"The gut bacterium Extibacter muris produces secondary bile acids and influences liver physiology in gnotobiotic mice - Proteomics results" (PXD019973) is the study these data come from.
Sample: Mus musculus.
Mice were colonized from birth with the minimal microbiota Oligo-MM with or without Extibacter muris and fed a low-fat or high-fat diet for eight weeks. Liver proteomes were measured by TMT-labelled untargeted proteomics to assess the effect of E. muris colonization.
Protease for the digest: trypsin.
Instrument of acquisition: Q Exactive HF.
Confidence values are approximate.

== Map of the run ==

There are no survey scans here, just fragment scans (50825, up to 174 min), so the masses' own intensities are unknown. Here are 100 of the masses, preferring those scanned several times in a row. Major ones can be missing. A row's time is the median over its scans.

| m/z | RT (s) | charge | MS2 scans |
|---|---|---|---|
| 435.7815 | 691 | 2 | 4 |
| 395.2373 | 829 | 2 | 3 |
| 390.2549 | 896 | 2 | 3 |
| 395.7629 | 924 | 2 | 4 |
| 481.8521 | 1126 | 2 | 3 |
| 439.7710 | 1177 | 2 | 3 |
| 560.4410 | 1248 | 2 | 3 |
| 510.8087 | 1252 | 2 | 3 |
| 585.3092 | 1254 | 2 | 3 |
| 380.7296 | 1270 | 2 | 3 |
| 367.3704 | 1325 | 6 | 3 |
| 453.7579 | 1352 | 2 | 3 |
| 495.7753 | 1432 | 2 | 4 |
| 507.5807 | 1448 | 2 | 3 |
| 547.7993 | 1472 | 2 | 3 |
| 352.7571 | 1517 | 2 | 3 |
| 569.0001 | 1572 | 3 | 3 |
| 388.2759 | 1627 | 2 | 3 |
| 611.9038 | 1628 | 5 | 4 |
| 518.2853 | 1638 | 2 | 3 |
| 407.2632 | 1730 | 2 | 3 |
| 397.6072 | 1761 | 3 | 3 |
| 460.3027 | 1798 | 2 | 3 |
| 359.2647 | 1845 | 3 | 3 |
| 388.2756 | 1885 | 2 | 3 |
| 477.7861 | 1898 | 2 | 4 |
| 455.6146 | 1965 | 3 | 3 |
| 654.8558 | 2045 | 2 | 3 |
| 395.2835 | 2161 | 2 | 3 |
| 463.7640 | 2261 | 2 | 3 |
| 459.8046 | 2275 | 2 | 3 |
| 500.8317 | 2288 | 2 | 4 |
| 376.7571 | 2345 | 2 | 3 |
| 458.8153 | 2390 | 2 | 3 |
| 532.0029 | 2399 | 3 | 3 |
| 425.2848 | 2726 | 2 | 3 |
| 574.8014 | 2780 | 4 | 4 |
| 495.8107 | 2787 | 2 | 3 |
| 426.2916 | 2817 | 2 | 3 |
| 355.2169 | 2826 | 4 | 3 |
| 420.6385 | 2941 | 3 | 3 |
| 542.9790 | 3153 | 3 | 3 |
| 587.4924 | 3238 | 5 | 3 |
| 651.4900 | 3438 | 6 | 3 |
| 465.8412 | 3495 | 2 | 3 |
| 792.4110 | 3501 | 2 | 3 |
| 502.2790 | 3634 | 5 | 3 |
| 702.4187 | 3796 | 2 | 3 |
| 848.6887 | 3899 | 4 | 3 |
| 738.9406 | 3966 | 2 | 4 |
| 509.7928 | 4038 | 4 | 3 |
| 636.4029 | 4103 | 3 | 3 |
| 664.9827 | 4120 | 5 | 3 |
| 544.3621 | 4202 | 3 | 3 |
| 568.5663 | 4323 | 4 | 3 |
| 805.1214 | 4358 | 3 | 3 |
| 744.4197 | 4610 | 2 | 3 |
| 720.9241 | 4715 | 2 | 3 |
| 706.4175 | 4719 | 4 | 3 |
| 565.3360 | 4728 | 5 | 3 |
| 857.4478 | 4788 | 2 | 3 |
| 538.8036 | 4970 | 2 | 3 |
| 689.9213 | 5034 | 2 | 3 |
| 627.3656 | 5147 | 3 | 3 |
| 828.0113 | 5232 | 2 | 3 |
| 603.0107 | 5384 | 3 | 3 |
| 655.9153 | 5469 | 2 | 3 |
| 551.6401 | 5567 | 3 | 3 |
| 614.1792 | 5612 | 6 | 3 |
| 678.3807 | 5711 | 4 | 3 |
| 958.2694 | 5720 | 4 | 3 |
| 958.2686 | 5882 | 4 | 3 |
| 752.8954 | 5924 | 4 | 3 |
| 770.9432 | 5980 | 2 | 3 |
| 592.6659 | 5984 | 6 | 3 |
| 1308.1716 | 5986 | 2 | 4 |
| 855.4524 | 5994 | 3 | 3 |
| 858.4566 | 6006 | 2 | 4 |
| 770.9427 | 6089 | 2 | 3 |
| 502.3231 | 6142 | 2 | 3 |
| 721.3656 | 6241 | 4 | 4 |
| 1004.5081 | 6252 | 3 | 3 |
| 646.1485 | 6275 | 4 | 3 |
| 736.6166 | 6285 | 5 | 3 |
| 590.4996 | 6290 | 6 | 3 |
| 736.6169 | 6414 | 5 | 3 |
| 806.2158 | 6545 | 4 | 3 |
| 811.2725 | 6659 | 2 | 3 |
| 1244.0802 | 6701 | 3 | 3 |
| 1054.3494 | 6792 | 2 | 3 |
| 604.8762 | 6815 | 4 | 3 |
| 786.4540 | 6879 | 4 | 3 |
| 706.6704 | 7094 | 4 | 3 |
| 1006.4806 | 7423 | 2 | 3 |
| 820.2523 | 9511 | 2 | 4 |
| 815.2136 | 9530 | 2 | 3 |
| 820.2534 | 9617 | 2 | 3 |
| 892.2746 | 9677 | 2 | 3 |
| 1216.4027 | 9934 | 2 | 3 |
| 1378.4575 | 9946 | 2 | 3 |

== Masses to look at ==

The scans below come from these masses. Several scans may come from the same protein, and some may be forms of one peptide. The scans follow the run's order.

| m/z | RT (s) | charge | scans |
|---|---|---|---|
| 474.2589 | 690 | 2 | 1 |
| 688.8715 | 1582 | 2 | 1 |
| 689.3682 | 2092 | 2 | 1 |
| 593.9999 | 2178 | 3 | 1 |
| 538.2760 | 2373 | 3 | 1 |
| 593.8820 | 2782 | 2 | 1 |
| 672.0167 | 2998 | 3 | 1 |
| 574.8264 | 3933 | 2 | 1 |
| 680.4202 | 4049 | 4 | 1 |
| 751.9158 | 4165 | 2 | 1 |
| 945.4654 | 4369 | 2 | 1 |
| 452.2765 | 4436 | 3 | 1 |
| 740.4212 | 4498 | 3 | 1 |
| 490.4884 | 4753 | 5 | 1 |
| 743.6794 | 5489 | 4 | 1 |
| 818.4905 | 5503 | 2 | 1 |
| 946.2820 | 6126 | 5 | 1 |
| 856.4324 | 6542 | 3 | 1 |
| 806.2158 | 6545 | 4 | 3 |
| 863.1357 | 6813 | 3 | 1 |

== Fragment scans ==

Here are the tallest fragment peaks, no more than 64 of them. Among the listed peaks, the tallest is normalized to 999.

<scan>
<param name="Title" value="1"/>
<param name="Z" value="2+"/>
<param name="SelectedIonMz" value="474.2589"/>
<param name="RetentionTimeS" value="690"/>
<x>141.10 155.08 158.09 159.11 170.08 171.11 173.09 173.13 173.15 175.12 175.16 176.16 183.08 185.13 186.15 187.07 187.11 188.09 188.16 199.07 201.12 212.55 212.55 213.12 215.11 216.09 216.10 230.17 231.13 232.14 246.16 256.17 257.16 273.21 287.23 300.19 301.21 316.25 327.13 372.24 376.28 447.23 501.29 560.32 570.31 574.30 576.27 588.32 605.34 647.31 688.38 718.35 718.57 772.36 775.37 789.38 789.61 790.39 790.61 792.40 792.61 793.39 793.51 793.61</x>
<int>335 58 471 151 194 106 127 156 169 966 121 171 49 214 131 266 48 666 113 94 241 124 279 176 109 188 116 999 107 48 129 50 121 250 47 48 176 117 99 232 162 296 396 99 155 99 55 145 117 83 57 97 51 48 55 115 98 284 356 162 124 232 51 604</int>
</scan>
Annotation:
- 175.12: y1 +R
- 232.14: y2 +G
- 447.23: y4 +SQ
- 576.27: y5 +E
- 647.31: y6 +A
- 301.21: b1 +[TMT6plex]-A
- 372.24: b2 +A
- 501.29: b3 +E
- 588.32: b4 +S
- 158.09: y1-NH3
- 215.11: y2-NH3
- 570.31: b4-H2O
- 273.21: a1
- 560.32: a4
- 230.17: whole tag
Best hit: [TMT6plex]-AAESQGR
Probability correct: 0.99
From: Small ribosomal subunit protein mS31 (Mrps31, Q61733)

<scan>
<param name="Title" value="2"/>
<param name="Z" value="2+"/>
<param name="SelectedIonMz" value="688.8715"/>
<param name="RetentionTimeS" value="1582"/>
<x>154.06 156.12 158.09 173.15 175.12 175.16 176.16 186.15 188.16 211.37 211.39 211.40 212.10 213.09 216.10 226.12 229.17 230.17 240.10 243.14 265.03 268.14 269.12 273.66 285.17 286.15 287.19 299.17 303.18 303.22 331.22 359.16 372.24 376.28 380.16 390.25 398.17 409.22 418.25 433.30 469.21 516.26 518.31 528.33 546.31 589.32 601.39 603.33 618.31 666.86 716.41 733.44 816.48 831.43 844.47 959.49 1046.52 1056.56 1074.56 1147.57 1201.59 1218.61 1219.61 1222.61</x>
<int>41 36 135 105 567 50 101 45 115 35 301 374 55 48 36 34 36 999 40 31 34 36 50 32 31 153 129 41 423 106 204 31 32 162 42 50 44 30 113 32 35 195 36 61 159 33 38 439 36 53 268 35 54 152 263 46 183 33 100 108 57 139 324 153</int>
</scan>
Annotation:
- 175.12: y1 +R
- 303.18: y2 +Q
- 831.43: y7
- 959.49: y8 +Q
- 1046.52: y9 +S
- 331.22: b1 +[TMT6plex]-T
- 418.25: b2 +S
- 546.31: b3 +Q
- 603.33: b4 +G
- 716.41: b5 +L
- 844.47: b6 +Q
- 1074.56: b8 +TE
- 158.09: y1-NH3
- 285.17: y2-H2O
- 286.15: y2-NH3
- 1056.56: b8-H2O
- 303.22: a1
- 390.25: a2
- 518.31: a3
- 816.48: a6
- 216.10: int SQ
- 299.17: int QGL
- 359.16: int QTE
- 230.17: whole tag
Best hit: [TMT6plex]-TSQGLQTEQR
Probability correct: 0.99
From: Complement C3 (C3, P01027)

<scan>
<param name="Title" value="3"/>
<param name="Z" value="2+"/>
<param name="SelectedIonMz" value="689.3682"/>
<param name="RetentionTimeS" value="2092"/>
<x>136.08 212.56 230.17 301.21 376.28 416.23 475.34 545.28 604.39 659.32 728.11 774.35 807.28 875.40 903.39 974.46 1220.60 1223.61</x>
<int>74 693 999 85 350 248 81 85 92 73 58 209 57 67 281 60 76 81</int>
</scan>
Annotation:
- 376.28: y1 +K[TMT6plex]
- 475.34: y2 +V
- 604.39: y3 +E
- 301.21: b1 +[TMT6plex]-A
- 416.23: b2 +D
- 545.28: b3 +E
- 659.32: b4 +N
- 774.35: b5 +D
- 903.39: b6 +E
- 875.40: a6
- 230.17: whole tag
Best hit: [TMT6plex]-ADENDEVK[TMT6plex]
Probability correct: 0.99
From: Golgin subfamily A member 2 (Golga2, Q921M4)

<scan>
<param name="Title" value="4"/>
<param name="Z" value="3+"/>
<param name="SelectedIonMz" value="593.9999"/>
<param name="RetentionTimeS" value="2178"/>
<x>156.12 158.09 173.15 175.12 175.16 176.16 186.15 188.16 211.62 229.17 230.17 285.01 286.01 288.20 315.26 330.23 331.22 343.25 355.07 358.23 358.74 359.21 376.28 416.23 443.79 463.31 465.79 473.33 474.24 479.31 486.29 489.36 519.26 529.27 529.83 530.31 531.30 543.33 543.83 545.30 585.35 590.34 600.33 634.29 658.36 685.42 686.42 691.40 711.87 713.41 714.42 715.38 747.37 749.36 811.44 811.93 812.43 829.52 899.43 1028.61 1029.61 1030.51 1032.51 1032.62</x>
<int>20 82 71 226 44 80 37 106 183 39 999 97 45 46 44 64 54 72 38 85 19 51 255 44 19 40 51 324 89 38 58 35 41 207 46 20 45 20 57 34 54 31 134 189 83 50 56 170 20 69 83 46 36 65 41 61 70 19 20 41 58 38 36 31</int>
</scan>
Annotation:
- 376.28: y1 +K[TMT6plex]
- 463.31: y2 +S
- 691.40: y4 +PM
- 359.21: b1 +[TMT6plex]-E
- 474.24: b2 +D
- 545.30: b6²⁺
- 331.22: a1
- 230.17: whole tag
Best hit: [TMT6plex]-EDSGNK[TMT6plex]PMSK[TMT6plex]
Probability correct: 0.90
From: Survival of motor neuron-related-splicing factor 30 (Smndc1, Q8BGT7)

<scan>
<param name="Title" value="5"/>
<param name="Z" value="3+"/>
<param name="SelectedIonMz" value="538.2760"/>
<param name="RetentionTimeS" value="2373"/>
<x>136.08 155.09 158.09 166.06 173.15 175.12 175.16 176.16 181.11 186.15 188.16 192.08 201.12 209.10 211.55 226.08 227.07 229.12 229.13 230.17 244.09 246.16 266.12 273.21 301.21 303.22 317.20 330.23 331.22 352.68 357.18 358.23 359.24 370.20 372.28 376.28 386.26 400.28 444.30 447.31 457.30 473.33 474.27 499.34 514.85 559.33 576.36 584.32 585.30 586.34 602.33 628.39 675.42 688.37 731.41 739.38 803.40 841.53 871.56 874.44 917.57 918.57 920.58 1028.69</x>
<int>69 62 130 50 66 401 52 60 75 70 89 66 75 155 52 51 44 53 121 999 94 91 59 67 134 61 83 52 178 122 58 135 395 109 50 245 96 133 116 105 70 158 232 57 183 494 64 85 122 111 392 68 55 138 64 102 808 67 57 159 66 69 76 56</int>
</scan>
Annotation:
- 175.12: y1 +R
- 246.16: y2 +A
- 359.24: y3 +I
- 474.27: y4 +D
- 602.33: y5 +Q
- 739.38: y6 +H
- 370.20: y6²⁺
- 331.22: b1 +[TMT6plex]-T
- 444.30: b2 +L
- 559.33: b3 +D
- 688.37: b4 +E
- 803.40: b5 +D
- 874.44: b6 +A
- 158.09: y1-NH3
- 229.13: y2-NH3
- 584.32: y5-H2O
- 585.30: y5-NH3
- 303.22: a1
- 181.11: int AH-CO
- 201.12: int LD-CO
- 209.10: int AH
- 229.12: int LD
- 244.09: int QD
- 266.12: int HQ
- 357.18: int QDI
- 230.17: whole tag
Best hit: [TMT6plex]-TLDEDAHQDIAR
Probability correct: 0.99
From: Phenazine biosynthesis-like domain-containing protein 2 (Pbld2, Q9CXN7)

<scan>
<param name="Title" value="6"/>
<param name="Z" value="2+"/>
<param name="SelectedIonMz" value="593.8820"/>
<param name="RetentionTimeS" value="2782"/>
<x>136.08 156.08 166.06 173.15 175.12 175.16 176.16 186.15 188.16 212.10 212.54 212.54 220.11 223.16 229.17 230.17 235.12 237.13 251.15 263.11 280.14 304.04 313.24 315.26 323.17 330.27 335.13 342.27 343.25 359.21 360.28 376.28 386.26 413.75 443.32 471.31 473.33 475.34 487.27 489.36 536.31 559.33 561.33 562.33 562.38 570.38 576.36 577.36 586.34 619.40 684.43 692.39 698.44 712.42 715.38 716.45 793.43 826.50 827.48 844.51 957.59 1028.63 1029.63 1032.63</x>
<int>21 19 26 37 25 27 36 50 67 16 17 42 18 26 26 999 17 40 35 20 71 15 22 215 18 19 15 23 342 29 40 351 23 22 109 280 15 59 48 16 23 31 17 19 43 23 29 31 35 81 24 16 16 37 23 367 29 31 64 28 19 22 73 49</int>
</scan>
Annotation:
- 376.28: y1 +K[TMT6plex]
- 475.34: y2 +V
- 562.38: y3 +S
- 619.40: y4 +G
- 716.45: y5 +P
- 844.51: y6 +Q
- 343.25: b1 +[TMT6plex]-I
- 471.31: b2 +Q
- 712.42: b5 +PGS
- 698.44: y5-H2O
- 826.50: y6-H2O
- 827.48: y6-NH3
- 413.75: y6-H2O²⁺
- 315.26: a1
- 443.32: a2
- 684.43: a5
- 230.17: whole tag
Best hit: [TMT6plex]-IQPGSVK[TMT6plex]
Probability correct: 0.50
Not ruled out: [TMT6plex]-LQPGSVK[TMT6plex], 0.50
From: Complement C3 (C3, P01027) (or a close relative)

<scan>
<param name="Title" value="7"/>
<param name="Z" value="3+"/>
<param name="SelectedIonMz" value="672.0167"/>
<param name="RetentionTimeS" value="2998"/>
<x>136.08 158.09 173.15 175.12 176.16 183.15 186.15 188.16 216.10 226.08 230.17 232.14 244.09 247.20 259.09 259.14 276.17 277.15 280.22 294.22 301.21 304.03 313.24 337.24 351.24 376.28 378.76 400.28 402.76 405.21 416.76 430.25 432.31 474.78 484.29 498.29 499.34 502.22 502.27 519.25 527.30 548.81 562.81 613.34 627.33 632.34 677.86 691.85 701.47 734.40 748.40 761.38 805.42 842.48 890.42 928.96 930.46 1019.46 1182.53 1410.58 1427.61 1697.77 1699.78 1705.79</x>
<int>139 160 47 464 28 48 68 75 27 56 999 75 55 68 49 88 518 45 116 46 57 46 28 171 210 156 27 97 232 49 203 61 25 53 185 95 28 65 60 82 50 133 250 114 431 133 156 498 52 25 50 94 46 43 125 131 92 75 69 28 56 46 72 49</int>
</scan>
Annotation:
- 175.12: y1 +R
- 276.17: y2 +T
- 405.21: y3 +E
- 519.25: y4 +N
- 632.34: y5 +I
- 761.38: y6 +E
- 890.42: y7 +E
- 1019.46: y8 +E
- 1182.53: y9 +Y
- 1427.61: y11 +NM
- 294.22: b1²⁺ +[TMT6plex]-K[TMT6plex]
- 701.47: b2 +N
- 351.24: b2²⁺
- 416.76: b3²⁺ +M
- 498.29: b4²⁺ +Y
- 562.81: b5²⁺ +E
- 627.33: b6²⁺ +E
- 691.85: b7²⁺ +E
- 748.40: b8²⁺ +I
- 805.42: b9²⁺ +N
- 158.09: y1-NH3
- 259.14: y2-NH3
- 502.22: y4-NH3
- 1410.58: y11-NH3
- 216.10: int NE-CO
- 226.08: int NE-H2O
- 244.09: int NE
- 259.09: int EE
- 136.08: imm. Y
- 230.17: whole tag
Best hit: [TMT6plex]-K[TMT6plex]NMYEEEINETR
Probability correct: 0.99
From: Lamin-B1 (Lmnb1, P14733)

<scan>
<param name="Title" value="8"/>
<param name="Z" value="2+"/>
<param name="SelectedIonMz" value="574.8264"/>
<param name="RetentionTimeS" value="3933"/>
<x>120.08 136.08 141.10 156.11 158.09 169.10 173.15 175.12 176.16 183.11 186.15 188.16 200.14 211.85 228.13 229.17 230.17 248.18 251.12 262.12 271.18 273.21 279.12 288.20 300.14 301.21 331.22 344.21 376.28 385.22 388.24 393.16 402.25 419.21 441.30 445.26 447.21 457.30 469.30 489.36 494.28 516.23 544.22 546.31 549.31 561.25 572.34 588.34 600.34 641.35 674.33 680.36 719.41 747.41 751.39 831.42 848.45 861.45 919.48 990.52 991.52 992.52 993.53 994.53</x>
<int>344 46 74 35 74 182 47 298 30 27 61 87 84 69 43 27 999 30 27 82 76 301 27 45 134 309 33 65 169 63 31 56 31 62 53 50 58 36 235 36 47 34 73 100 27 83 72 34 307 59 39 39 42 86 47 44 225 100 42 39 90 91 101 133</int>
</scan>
Annotation:
- 175.12: y1 +R
- 288.20: y2 +I
- 402.25: y3 +N
- 549.31: y4 +F
- 680.36: y5 +M
- 751.39: y6 +A
- 848.45: y7 +P
- 301.21: b1 +[TMT6plex]-A
- 469.30: b3 +PA
- 600.34: b4 +M
- 747.41: b5 +F
- 861.45: b6 +N
- 158.09: y1-NH3
- 271.18: y2-NH3
- 385.22: y3-NH3
- 831.42: y7-NH3
- 273.21: a1
- 441.30: a3
- 572.34: a4
- 719.41: a5
- 141.10: int PA-CO
- 169.10: int PA
- 200.14: int NI-CO
- 228.13: int NI
- 251.12: int MF-CO
- 262.12: int FN
- 279.12: int MF
- 300.14: int PAM
- 393.16: int MFN
- 447.21: int PAMF
- 561.25: int PAMFN
- 674.33: int PAMFNI
- 120.08: imm. F
- 230.17: whole tag
Best hit: [TMT6plex]-APAMFNIR
Probability correct: 0.99
From: Small ribosomal subunit protein eS1 (Rps3a, P97351)

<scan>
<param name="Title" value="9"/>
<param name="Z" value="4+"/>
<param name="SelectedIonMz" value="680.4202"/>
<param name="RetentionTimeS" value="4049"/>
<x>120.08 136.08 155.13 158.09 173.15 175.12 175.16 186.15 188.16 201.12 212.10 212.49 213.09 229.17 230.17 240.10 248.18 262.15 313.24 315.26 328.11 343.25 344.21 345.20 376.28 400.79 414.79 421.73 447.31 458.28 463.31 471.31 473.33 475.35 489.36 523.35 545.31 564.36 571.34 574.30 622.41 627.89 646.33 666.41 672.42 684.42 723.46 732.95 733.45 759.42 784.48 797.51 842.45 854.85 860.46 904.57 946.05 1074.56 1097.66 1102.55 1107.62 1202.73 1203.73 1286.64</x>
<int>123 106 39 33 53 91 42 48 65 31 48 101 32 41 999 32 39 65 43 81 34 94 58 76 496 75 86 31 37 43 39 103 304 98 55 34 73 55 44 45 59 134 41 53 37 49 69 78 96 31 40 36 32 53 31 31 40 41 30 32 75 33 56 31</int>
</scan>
Annotation:
- 376.28: y1 +K[TMT6plex]
- 475.35: y2 +V
- 622.41: y3 +F
- 723.46: y4 +T
- 1107.62: y8
- 732.95: y9²⁺ +K[TMT6plex]
- 946.05: y13²⁺
- 343.25: b1 +[TMT6plex]-I
- 471.31: b2 +Q
- 414.79: b3²⁺ +K[TMT6plex]
- 627.89: b7²⁺
- 545.31: y8-H2O²⁺
- 315.26: a1
- 684.42: int QK[TMT6plex]PT
- 784.48: int PTLDK[TMT6plex]
- 120.08: imm. F
- 230.17: whole tag
- 733.45: y9²⁺ iso1
Best hit: [TMT6plex]-IQK[TMT6plex]PTLDK[TMT6plex]PSAETFVK[TMT6plex]
Probability correct: 0.99
From: Very-long-chain 3-oxoacyl-CoA reductase (Hsd17b12, O70503)

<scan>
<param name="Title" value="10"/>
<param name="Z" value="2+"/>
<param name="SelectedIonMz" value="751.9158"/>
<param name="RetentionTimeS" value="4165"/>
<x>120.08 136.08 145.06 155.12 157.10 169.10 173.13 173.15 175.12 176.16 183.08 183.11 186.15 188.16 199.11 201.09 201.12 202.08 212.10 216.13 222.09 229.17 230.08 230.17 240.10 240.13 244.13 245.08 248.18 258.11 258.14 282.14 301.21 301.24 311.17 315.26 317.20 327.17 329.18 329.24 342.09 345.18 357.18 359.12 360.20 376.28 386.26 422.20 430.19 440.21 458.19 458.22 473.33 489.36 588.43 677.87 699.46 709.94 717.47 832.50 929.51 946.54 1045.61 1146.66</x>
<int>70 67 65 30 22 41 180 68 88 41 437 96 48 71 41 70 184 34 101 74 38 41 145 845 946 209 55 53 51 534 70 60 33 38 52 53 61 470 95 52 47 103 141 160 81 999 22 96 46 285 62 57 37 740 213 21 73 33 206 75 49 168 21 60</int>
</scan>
Annotation:
- 376.28: y1 +K[TMT6plex]
- 489.36: y2 +I
- 588.43: y3 +V
- 717.47: y4 +E
- 832.50: y5 +D
- 946.54: y6 +N
- 1045.61: y7 +V
- 1146.66: y8 +T
- 201.09: b2 +[Acetyl]-AS
- 258.11: b3 +G
- 357.18: b4 +V
- 458.22: b5 +T
- 699.46: y4-H2O
- 929.51: y6-NH3
- 183.08: b2-H2O
- 240.10: b3-H2O
- 440.21: b5-H2O
- 329.18: a4
- 145.06: int SG
- 157.10: int GV
- 173.13: int VT-CO
- 183.11: int VT-H2O
- 201.12: int VT
- 202.08: int ND-CO
- 230.08: int ND
- 240.13: int GVT-H2O
- 244.13: int SGV
- 245.08: int DE
- 258.14: int GVT
- 345.18: int SGVT
- 359.12: int NDE
- 430.19: int TVND
- 458.19: int VNDE
- 230.17: whole tag
Best hit: [Acetyl]-ASGVTVNDEVIK[TMT6plex]
Probability correct: 0.99
From: Cofilin-2 (Cfl2, P45591)

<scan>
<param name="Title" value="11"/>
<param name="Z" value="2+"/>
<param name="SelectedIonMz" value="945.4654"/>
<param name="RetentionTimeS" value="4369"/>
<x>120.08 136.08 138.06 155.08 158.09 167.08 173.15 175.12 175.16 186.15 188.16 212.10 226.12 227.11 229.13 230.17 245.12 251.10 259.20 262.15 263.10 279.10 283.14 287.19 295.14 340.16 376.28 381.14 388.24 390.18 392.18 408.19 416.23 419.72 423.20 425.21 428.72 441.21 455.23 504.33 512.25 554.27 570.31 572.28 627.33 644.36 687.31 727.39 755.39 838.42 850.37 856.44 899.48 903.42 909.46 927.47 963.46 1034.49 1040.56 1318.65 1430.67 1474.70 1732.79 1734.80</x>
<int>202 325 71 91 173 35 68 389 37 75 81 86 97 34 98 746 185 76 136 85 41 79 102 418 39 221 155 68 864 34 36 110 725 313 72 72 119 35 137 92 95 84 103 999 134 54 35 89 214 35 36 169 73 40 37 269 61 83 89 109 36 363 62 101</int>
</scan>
Annotation:
- 175.12: y1 +R
- 262.15: y2 +S
- 425.21: y3 +Y
- 572.28: y4 +F
- 687.31: y5 +D
- 850.37: y6 +Y
- 963.46: y7 +L
- 1034.49: y8 +A
- 1474.70: y13
- 287.19: b1 +[TMT6plex]-G
- 416.23: b2 +E
- 570.31: b4 +PG
- 627.33: b5 +G
- 755.39: b6 +Q
- 856.44: b7 +T
- 927.47: b8 +A
- 1040.56: b9 +L
- 1318.65: b11 +YD
- 158.09: y1-NH3
- 245.12: y2-NH3
- 408.19: y3-NH3
- 554.27: y4-H2O
- 838.42: b7-H2O
- 909.46: b8-H2O
- 259.20: a1
- 388.24: a2
- 727.39: a6
- 899.48: a8
- 155.08: int PG
- 212.10: int PGG
- 251.10: int YS
- 263.10: int DF
- 279.10: int YD
- 340.16: int PGGQ
- 392.18: int LYD
- 441.21: int PGGQT
- 512.25: int PGGQTA
- 120.08: imm. F
- 136.08: imm. Y
- 230.17: whole tag
Best hit: [TMT6plex]-GEPGGQTALYDFYSR
Probability correct: 0.99
From: Phenazine biosynthesis-like domain-containing protein 2 (Pbld2, Q9CXN7)

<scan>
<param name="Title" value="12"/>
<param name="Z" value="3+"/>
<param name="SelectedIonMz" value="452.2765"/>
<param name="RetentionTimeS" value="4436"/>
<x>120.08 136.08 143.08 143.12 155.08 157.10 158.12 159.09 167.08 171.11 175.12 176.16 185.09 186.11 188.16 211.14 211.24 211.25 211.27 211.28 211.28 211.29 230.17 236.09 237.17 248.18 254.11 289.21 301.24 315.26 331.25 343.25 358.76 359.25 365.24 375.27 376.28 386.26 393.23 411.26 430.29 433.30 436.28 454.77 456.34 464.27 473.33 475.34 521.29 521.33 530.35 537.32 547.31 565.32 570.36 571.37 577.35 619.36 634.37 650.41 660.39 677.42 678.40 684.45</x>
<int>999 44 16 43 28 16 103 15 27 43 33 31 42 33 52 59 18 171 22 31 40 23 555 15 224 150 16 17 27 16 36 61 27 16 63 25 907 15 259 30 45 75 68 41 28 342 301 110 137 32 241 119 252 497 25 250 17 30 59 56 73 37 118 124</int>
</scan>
Annotation:
- 376.28: y1 +K[TMT6plex]
- 473.33: y2 +P
- 237.17: y2²⁺
- 393.23: b1 +[TMT6plex]-Y
- 464.27: b2 +A
- 521.29: b3 +G
- 634.37: b4 +L
- 359.25: y1-NH3
- 365.24: a1
- 436.28: a2
- 143.12: int GL-CO
- 171.11: int GL
- 120.08: imm. F
- 136.08: imm. Y
- 230.17: whole tag
Best hit: [TMT6plex]-YAGLTFPK[TMT6plex]
Probability correct: 0.95
From: Mitogen-activated protein kinase 10 (Mapk10, Q61831)

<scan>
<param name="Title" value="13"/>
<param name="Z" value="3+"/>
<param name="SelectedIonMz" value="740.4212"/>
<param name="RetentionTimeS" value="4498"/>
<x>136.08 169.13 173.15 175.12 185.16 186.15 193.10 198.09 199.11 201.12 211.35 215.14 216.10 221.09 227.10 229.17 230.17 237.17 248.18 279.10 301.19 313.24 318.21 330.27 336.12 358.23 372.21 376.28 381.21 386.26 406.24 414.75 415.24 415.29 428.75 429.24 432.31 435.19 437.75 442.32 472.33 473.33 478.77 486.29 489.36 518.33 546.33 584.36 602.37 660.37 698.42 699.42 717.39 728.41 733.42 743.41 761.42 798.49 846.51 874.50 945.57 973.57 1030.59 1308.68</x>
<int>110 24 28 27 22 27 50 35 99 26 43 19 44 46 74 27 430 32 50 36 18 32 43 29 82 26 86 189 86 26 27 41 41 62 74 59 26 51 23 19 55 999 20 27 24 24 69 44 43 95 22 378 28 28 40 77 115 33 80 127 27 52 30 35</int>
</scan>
Annotation:
- 376.28: y1 +K[TMT6plex]
- 473.33: y2 +P
- 237.17: y2²⁺
- 602.37: y3 +E
- 699.42: y4 +P
- 798.49: y5 +V
- 415.29: b2 +K[TMT6plex]G
- 546.33: b3 +M
- 660.37: b4 +N
- 761.42: b5 +T
- 381.21: b5²⁺
- 874.50: b6 +L
- 437.75: b6²⁺
- 973.57: b7 +V
- 1030.59: b8 +G
- 1308.68: b10 +YD
- 584.36: y3-H2O
- 743.41: b5-H2O
- 372.21: b5-H2O²⁺
- 428.75: b6-H2O²⁺
- 429.24: b6-NH3²⁺
- 478.77: b7-NH3²⁺
- 330.27: a1
- 518.33: a3
- 733.42: a5
- 846.51: a6
- 945.57: a7
- 193.10: int GY-CO
- 198.09: int NT-H2O
- 199.11: int PE-CO
- 215.14: int TL
- 216.10: int NT
- 221.09: int GY
- 227.10: int PE
- 279.10: int YD
- 336.12: int GYD
- 435.19: int VGYD
- 136.08: imm. Y
- 230.17: whole tag
Best hit: K[TMT6plex]GMNTLVGYDLVPEPK[TMT6plex]
Probability correct: 0.95
From: Cytochrome c oxidase subunit 5A, mitochondrial (Cox5a, P12787)

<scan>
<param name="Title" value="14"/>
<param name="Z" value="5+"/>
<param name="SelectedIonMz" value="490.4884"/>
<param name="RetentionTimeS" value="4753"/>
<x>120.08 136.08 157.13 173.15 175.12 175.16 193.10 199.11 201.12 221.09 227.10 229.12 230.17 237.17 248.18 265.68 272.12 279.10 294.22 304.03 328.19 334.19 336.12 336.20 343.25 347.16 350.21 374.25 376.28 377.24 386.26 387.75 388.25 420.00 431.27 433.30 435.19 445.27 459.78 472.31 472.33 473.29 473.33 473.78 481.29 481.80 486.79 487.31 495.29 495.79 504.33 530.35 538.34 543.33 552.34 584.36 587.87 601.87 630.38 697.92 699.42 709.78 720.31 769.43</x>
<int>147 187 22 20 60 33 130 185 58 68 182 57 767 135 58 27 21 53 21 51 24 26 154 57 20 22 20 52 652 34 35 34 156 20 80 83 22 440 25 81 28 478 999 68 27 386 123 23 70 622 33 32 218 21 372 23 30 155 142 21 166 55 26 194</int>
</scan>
Against scan 13, this peptide measures about 229.16 Da heavier. The peaks in common include scan 13's y1, y2, y2²⁺ and y4. Moved by the same mass, divided by the ion's charge: scan 13's b5²⁺ to 495.79, b6²⁺ to 552.34.
Annotation:
- 376.28: y1 +K[TMT6plex]
- 473.33: y2 +P
- 237.17: y2²⁺
- 699.42: y4 +PE
- 350.21: y4²⁺
- 294.22: b1²⁺ +[TMT6plex]-K[TMT6plex]
- 388.25: b3²⁺ +GM
- 445.27: b4²⁺ +N
- 495.79: b5²⁺ +T
- 552.34: b6²⁺ +L
- 601.87: b7²⁺ +V
- 630.38: b8²⁺ +G
- 769.43: b10²⁺ +YD
- 584.36: y3-H2O
- 486.79: b5-H2O²⁺
- 543.33: b6-H2O²⁺
- 193.10: int GY-CO
- 199.11: int PE-CO
- 201.12: int DL-CO
- 221.09: int GY
- 227.10: int PE
- 229.12: int DL
- 279.10: int YD
- 328.19: int DLV
- 336.12: int GYD
- 435.19: int VGYD
- 136.08: imm. Y
- 230.17: whole tag
Best hit: [TMT6plex]-K[TMT6plex]GMNTLVGYDLVPEPK[TMT6plex]
Probability correct: 0.99
From: Cytochrome c oxidase subunit 5A, mitochondrial (Cox5a, P12787)

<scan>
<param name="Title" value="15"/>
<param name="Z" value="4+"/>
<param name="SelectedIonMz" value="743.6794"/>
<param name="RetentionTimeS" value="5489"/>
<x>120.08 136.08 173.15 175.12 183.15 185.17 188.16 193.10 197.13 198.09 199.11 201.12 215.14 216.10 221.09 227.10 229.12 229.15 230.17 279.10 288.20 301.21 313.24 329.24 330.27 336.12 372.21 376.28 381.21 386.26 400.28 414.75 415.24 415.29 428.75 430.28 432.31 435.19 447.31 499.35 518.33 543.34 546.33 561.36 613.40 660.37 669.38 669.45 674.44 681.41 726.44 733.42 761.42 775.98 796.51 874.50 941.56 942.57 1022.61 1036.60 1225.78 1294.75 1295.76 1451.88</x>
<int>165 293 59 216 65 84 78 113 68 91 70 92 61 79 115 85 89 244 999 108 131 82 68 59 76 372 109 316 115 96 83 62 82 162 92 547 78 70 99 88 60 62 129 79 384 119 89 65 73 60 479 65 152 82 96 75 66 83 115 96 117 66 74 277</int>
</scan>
Compared with scan 13, the neutral mass is about 752.45 Da heavier. Recurring here: scan 13's b2, b3, b4, b5, b5²⁺ and b6. Moved by the same mass, divided by the ion's charge: that scan's y2 to 1225.78 (y9 here), y2²⁺ to 613.40 (y9²⁺ here), y4 to 1451.88 (y11 here).
Annotation:
- 175.12: y1 +R
- 288.20: y2 +L
- 430.28: y4 +AA
- 1225.78: y9
- 613.40: y9²⁺
- 1451.88: y11 +PE
- 726.44: y11²⁺
- 775.98: y12²⁺ +V
- 415.29: b2 +K[TMT6plex]G
- 546.33: b3 +M
- 660.37: b4 +N
- 761.42: b5 +T
- 381.21: b5²⁺
- 874.50: b6 +L
- 372.21: b5-H2O²⁺
- 428.75: b6-H2O²⁺
- 330.27: a1
- 518.33: a3
- 733.42: a5
- 193.10: int GY-CO
- 197.13: int VP
- 198.09: int NT-H2O
- 199.11: int PE-CO
- 201.12: int DL-CO
- 215.14: int TL
- 216.10: int NT
- 221.09: int GY
- 227.10: int PE
- 229.12: int DL
- 279.10: int YD
- 336.12: int GYD
- 435.19: int VGYD
- 681.41: int PEPK[TMT6plex]
- 796.51: int PK[TMT6plex]IID
- 136.08: imm. Y
- 230.17: whole tag
Best hit: K[TMT6plex]GMNTLVGYDLVPEPK[TMT6plex]IIDAALR
Probability correct: 0.95
From: Cytochrome c oxidase subunit 5A, mitochondrial (Cox5a, P12787)

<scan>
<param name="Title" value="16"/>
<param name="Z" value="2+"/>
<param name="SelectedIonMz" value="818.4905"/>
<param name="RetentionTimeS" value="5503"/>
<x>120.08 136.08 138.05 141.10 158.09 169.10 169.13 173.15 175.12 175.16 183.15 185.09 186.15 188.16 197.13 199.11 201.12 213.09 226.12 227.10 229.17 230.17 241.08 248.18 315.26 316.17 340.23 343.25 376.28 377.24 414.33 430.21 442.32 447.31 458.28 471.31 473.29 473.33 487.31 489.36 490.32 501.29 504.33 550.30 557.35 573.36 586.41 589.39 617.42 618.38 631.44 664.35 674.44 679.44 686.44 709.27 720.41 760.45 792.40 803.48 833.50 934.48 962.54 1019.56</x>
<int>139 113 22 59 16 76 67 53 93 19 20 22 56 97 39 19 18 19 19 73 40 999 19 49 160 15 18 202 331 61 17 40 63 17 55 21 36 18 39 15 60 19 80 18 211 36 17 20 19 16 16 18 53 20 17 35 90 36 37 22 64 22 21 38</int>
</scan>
Annotation:
- 376.28: y1 +K[TMT6plex]
- 504.33: y2 +Q
- 617.42: y3 +I
- 674.44: y4 +G
- 803.48: y5 +E
- 343.25: b1 +[TMT6plex]-L
- 442.32: b2 +V
- 557.35: b3 +D
- 720.41: b4 +Y
- 833.50: b5 +L
- 962.54: b6 +E
- 1019.56: b7 +G
- 487.31: y2-NH3
- 315.26: a1
- 414.33: a2
- 136.08: imm. Y
- 230.17: whole tag
Best hit: [TMT6plex]-LVDYLEGIQK[TMT6plex]
Probability correct: 0.99
From: Cytochrome c oxidase assembly factor 7 (Coa7, Q921H9)

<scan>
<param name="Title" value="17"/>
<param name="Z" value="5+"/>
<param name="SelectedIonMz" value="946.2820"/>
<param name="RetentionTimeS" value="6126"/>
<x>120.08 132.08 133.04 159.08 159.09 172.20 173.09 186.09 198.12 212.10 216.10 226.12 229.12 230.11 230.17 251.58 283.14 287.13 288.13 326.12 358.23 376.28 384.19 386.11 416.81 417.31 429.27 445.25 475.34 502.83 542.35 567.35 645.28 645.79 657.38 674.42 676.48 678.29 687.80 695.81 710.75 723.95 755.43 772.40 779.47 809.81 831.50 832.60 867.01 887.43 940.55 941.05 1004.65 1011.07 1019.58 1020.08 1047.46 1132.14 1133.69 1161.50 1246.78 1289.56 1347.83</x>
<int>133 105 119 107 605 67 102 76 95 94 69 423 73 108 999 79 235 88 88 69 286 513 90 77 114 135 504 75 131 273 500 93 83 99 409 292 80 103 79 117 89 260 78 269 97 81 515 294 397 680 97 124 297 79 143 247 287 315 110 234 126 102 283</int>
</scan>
Annotation:
- 376.28: y1 +K[TMT6plex]
- 475.34: y2 +V
- 832.60: y3 +K[TMT6plex]
- 416.81: y3²⁺
- 1004.65: y5 +GD
- 502.83: y5²⁺
- 1133.69: y6 +E
- 567.35: y6²⁺
- 1246.78: y7 +L
- 1347.83: y8 +T
- 674.42: y8²⁺
- 723.95: y9²⁺ +V
- 831.50: y11²⁺ +SQ
- 867.01: y12²⁺ +A
- 940.55: y13²⁺ +F
- 1019.58: y15²⁺ +GT
- 1132.14: y17²⁺ +PQ
- 358.23: b1 +[TMT6plex]-Q
- 429.27: b2 +A
- 542.35: b3 +I
- 657.38: b4 +D
- 772.40: b5 +D
- 887.43: b6 +D
- 1047.46: b7 +C[Carbamidomethyl]
- 1161.50: b8 +N
- 1289.56: b9 +Q
- 779.47: y10-NH3²⁺
- 1011.07: y15-NH3²⁺
- 159.08: int TG
- 173.09: int TA
- 186.09: int GQ
- 198.12: int PQ-CO
- 212.10: int QT-H2O
- 216.10: int SQ
- 226.12: int PQ
- 229.12: int ID
- 230.11: int QT
- 283.14: int PQG
- 287.13: int QTG
- 384.19: int PQGT
- 120.08: imm. F
- 133.04: imm. C(cam)
- 159.09: imm. W
- 230.17: whole tag
- 417.31: y3²⁺ iso1
- 941.05: y13²⁺ iso1
- 1020.08: y15²⁺ iso1
Best hit: [TMT6plex]-QAIDDDC[Carbamidomethyl]NQTGQMTAGLLDWPQGTFASQVTLEGDK[TMT6plex]VK[TMT6plex] as its M+2 isotope
Probability correct: 0.98
From: Electron transfer flavoprotein subunit beta (Etfb, Q9DCW4)

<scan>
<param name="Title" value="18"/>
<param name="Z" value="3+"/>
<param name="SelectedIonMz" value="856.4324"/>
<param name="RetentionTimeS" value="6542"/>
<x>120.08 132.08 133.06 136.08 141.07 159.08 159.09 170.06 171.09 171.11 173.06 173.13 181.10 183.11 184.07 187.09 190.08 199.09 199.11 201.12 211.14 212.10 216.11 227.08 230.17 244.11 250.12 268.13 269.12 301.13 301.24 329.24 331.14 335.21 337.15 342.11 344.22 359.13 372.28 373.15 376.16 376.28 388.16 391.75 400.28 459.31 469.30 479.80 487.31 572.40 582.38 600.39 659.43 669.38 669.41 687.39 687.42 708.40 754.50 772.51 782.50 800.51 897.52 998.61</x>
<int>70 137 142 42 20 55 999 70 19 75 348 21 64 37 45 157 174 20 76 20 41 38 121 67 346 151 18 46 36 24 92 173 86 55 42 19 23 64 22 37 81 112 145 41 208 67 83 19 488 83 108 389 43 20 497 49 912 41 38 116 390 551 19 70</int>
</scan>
Annotation:
- 181.10: y3²⁺ +EGR
- 400.28: b2 +[TMT6plex]-LG
- 600.39: b4 +IS
- 687.42: b5 +S
- 800.51: b6 +L
- 582.38: b4-H2O
- 669.41: b5-H2O
- 782.50: b6-H2O
- 372.28: a2
- 572.40: a4
- 659.43: a5
- 772.51: a6
- 136.08: imm. Y
- 230.17: whole tag
Best hit: [TMT6plex]-LGISSLIREAM[Oxidation]SAYN[Deamidated]SHEEGR as its M+1 isotope
Probability correct: 0.30
From: Glycogen debranching enzyme (Agl, F8VPN4), if the peptide is right

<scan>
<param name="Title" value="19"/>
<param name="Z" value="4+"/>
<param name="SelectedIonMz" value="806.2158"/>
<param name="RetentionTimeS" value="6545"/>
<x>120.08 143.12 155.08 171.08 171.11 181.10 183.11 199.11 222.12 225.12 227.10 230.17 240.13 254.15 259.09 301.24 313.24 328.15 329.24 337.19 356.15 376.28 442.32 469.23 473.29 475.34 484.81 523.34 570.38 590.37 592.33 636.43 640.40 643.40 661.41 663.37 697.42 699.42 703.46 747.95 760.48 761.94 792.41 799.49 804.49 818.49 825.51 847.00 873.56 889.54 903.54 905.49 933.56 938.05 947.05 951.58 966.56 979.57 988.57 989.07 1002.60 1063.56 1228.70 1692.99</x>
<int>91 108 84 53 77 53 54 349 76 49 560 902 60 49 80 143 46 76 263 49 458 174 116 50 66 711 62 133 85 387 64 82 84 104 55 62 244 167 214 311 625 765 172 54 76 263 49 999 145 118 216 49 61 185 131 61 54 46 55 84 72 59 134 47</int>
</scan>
Annotation:
- 475.34: y2 +K[TMT6plex]V
- 590.37: y3 +D
- 703.46: y4 +L
- 760.48: y5 +G
- 873.56: y6 +L
- 1002.60: y7 +E
- 1228.70: y9 +PE
- 329.24: b1 +[TMT6plex]-V
- 442.32: b2 +I
- 570.38: b3 +Q
- 699.42: b4 +E
- 484.81: b6²⁺ +LR
- 640.40: b9²⁺ +PTL
- 697.42: b10²⁺ +N
- 761.94: b11²⁺ +E
- 818.49: b12²⁺ +L
- 1692.99: b13 +G
- 847.00: b13²⁺
- 903.54: b14²⁺ +I
- 947.05: b15²⁺ +S
- 951.58: b6-NH3
- 938.05: b15-H2O²⁺
- 988.57: b16-H2O²⁺
- 989.07: b16-NH3²⁺
- 301.24: a1
- 143.12: int LG-CO
- 171.11: int LG
- 181.10: int PT-H2O
- 199.11: int PT
- 227.10: int PE
- 259.09: int EE
- 328.15: int TPE
- 356.15: int PEE
- 469.23: int PEEL
- 473.29: int DK[TMT6plex]
- 643.40: int GLDK[TMT6plex]
- 230.17: whole tag
Best hit: [TMT6plex]-VIQELRPTLNELGISTPEELGLDK[TMT6plex]V
Probability correct: 0.99
From: Cytochrome c oxidase subunit 5A, mitochondrial (Cox5a, P12787)

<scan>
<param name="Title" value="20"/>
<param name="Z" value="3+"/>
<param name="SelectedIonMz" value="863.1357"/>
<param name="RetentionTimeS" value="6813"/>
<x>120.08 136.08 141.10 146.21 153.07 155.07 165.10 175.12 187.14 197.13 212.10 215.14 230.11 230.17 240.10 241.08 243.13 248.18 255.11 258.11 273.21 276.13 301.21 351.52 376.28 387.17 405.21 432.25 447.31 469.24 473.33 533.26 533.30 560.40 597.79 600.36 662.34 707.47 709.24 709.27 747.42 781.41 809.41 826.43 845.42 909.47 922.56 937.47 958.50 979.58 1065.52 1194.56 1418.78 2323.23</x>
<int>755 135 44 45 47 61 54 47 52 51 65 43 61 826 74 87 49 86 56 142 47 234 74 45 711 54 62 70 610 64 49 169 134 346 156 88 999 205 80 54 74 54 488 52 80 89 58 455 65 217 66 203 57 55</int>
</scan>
Annotation:
- 376.28: y1 +K[TMT6plex]
- 447.31: y2 +A
- 560.40: y3 +L
- 707.47: y4 +F
- 922.56: y6 +SQ
- 979.58: y7 +G
- 301.21: b1 +[TMT6plex]-A
- 432.25: b2 +M
- 533.30: b3 +T
- 662.34: b4 +E
- 809.41: b5 +F
- 937.47: b6 +Q
- 1065.52: b7 +Q
- 1194.56: b8 +E
- 273.21: a1
- 781.41: a5
- 909.47: a6
- 187.14: int TL-CO
- 197.13: int TL-H2O
- 215.14: int TL
- 230.11: int QE-CO
- 240.10: int QE-H2O
- 243.13: int EL
- 258.11: int QE
- 276.13: int FQ
- 120.08: imm. F
- 230.17: whole tag
Best hit: [TMT6plex]-AMTEFQQELSTLGSQFLAK[TMT6plex]
Probability correct: 0.99
From: Alpha-hemoglobin-stabilizing protein (Ahsp, Q9CY02)

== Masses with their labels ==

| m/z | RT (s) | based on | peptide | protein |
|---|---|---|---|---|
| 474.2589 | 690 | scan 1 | [TMT6plex]-AAESQGR | Mrps31 |
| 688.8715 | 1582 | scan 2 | [TMT6plex]-TSQGLQTEQR | C3 |
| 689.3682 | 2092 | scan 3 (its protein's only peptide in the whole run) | [TMT6plex]-ADENDEVK[TMT6plex] | Golga2 (rests on one peptide) |
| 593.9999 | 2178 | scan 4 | [TMT6plex]-EDSGNK[TMT6plex]PMSK[TMT6plex] | Smndc1 |
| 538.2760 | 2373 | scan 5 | [TMT6plex]-TLDEDAHQDIAR | Pbld2 |
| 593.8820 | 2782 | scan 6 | [TMT6plex]-IQPGSVK[TMT6plex] (I or L uncertain) | C3 (or a close relative) |
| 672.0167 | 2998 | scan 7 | [TMT6plex]-K[TMT6plex]NMYEEEINETR | Lmnb1 |
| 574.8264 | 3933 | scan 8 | [TMT6plex]-APAMFNIR | Rps3a |
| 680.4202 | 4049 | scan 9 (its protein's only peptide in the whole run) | [TMT6plex]-IQK[TMT6plex]PTLDK[TMT6plex]PSAETFVK[TMT6plex] | Hsd17b12 (rests on one peptide) |
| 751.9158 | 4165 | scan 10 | [Acetyl]-ASGVTVNDEVIK[TMT6plex] | Cfl2 |
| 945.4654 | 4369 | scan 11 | [TMT6plex]-GEPGGQTALYDFYSR | Pbld2 |
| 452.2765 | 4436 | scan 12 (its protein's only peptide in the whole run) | [TMT6plex]-YAGLTFPK[TMT6plex] | Mapk10 (rests on one peptide) |
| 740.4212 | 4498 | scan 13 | K[TMT6plex]GMNTLVGYDLVPEPK[TMT6plex] | Cox5a |
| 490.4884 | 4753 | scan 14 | [TMT6plex]-K[TMT6plex]GMNTLVGYDLVPEPK[TMT6plex] | Cox5a |
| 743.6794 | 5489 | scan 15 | K[TMT6plex]GMNTLVGYDLVPEPK[TMT6plex]IIDAALR | Cox5a |
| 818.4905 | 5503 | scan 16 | [TMT6plex]-LVDYLEGIQK[TMT6plex] | Coa7 |
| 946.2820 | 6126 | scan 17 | [TMT6plex]-QAIDDDC[Carbamidomethyl]NQTGQMTAGLLDWPQGTFASQVTLEGDK[TMT6plex]VK[TMT6plex] as its M+2 isotope | Etfb |
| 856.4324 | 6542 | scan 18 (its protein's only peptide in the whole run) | [TMT6plex]-LGISSLIREAM[Oxidation]SAYN[Deamidated]SHEEGR as its M+1 isotope (only a guess) | Agl, if the peptide is right (rests on one peptide) |
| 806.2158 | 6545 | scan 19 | [TMT6plex]-VIQELRPTLNELGISTPEELGLDK[TMT6plex]V | Cox5a |
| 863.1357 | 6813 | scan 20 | [TMT6plex]-AMTEFQQELSTLGSQFLAK[TMT6plex] | Ahsp |

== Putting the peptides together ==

- Scans 2 and 6: 2 peptides of Complement C3 (C3, P01027). These scans cover residues 647-656 and 1472-1478 of its 1663 residues. 1 of the peptides could also come from a close relative.
- Scans 5 and 11: 2 peptides of Phenazine biosynthesis-like domain-containing protein 2 (Pbld2, Q9CXN7). These scans cover residues 29-40 and 202-216 of its 288 residues.
- Scans 13, 14, 15 and 19: 3 peptides of Cytochrome c oxidase subunit 5A, mitochondrial (Cox5a, P12787). These scans cover residues 68-90 and 122-146 of its 146 residues.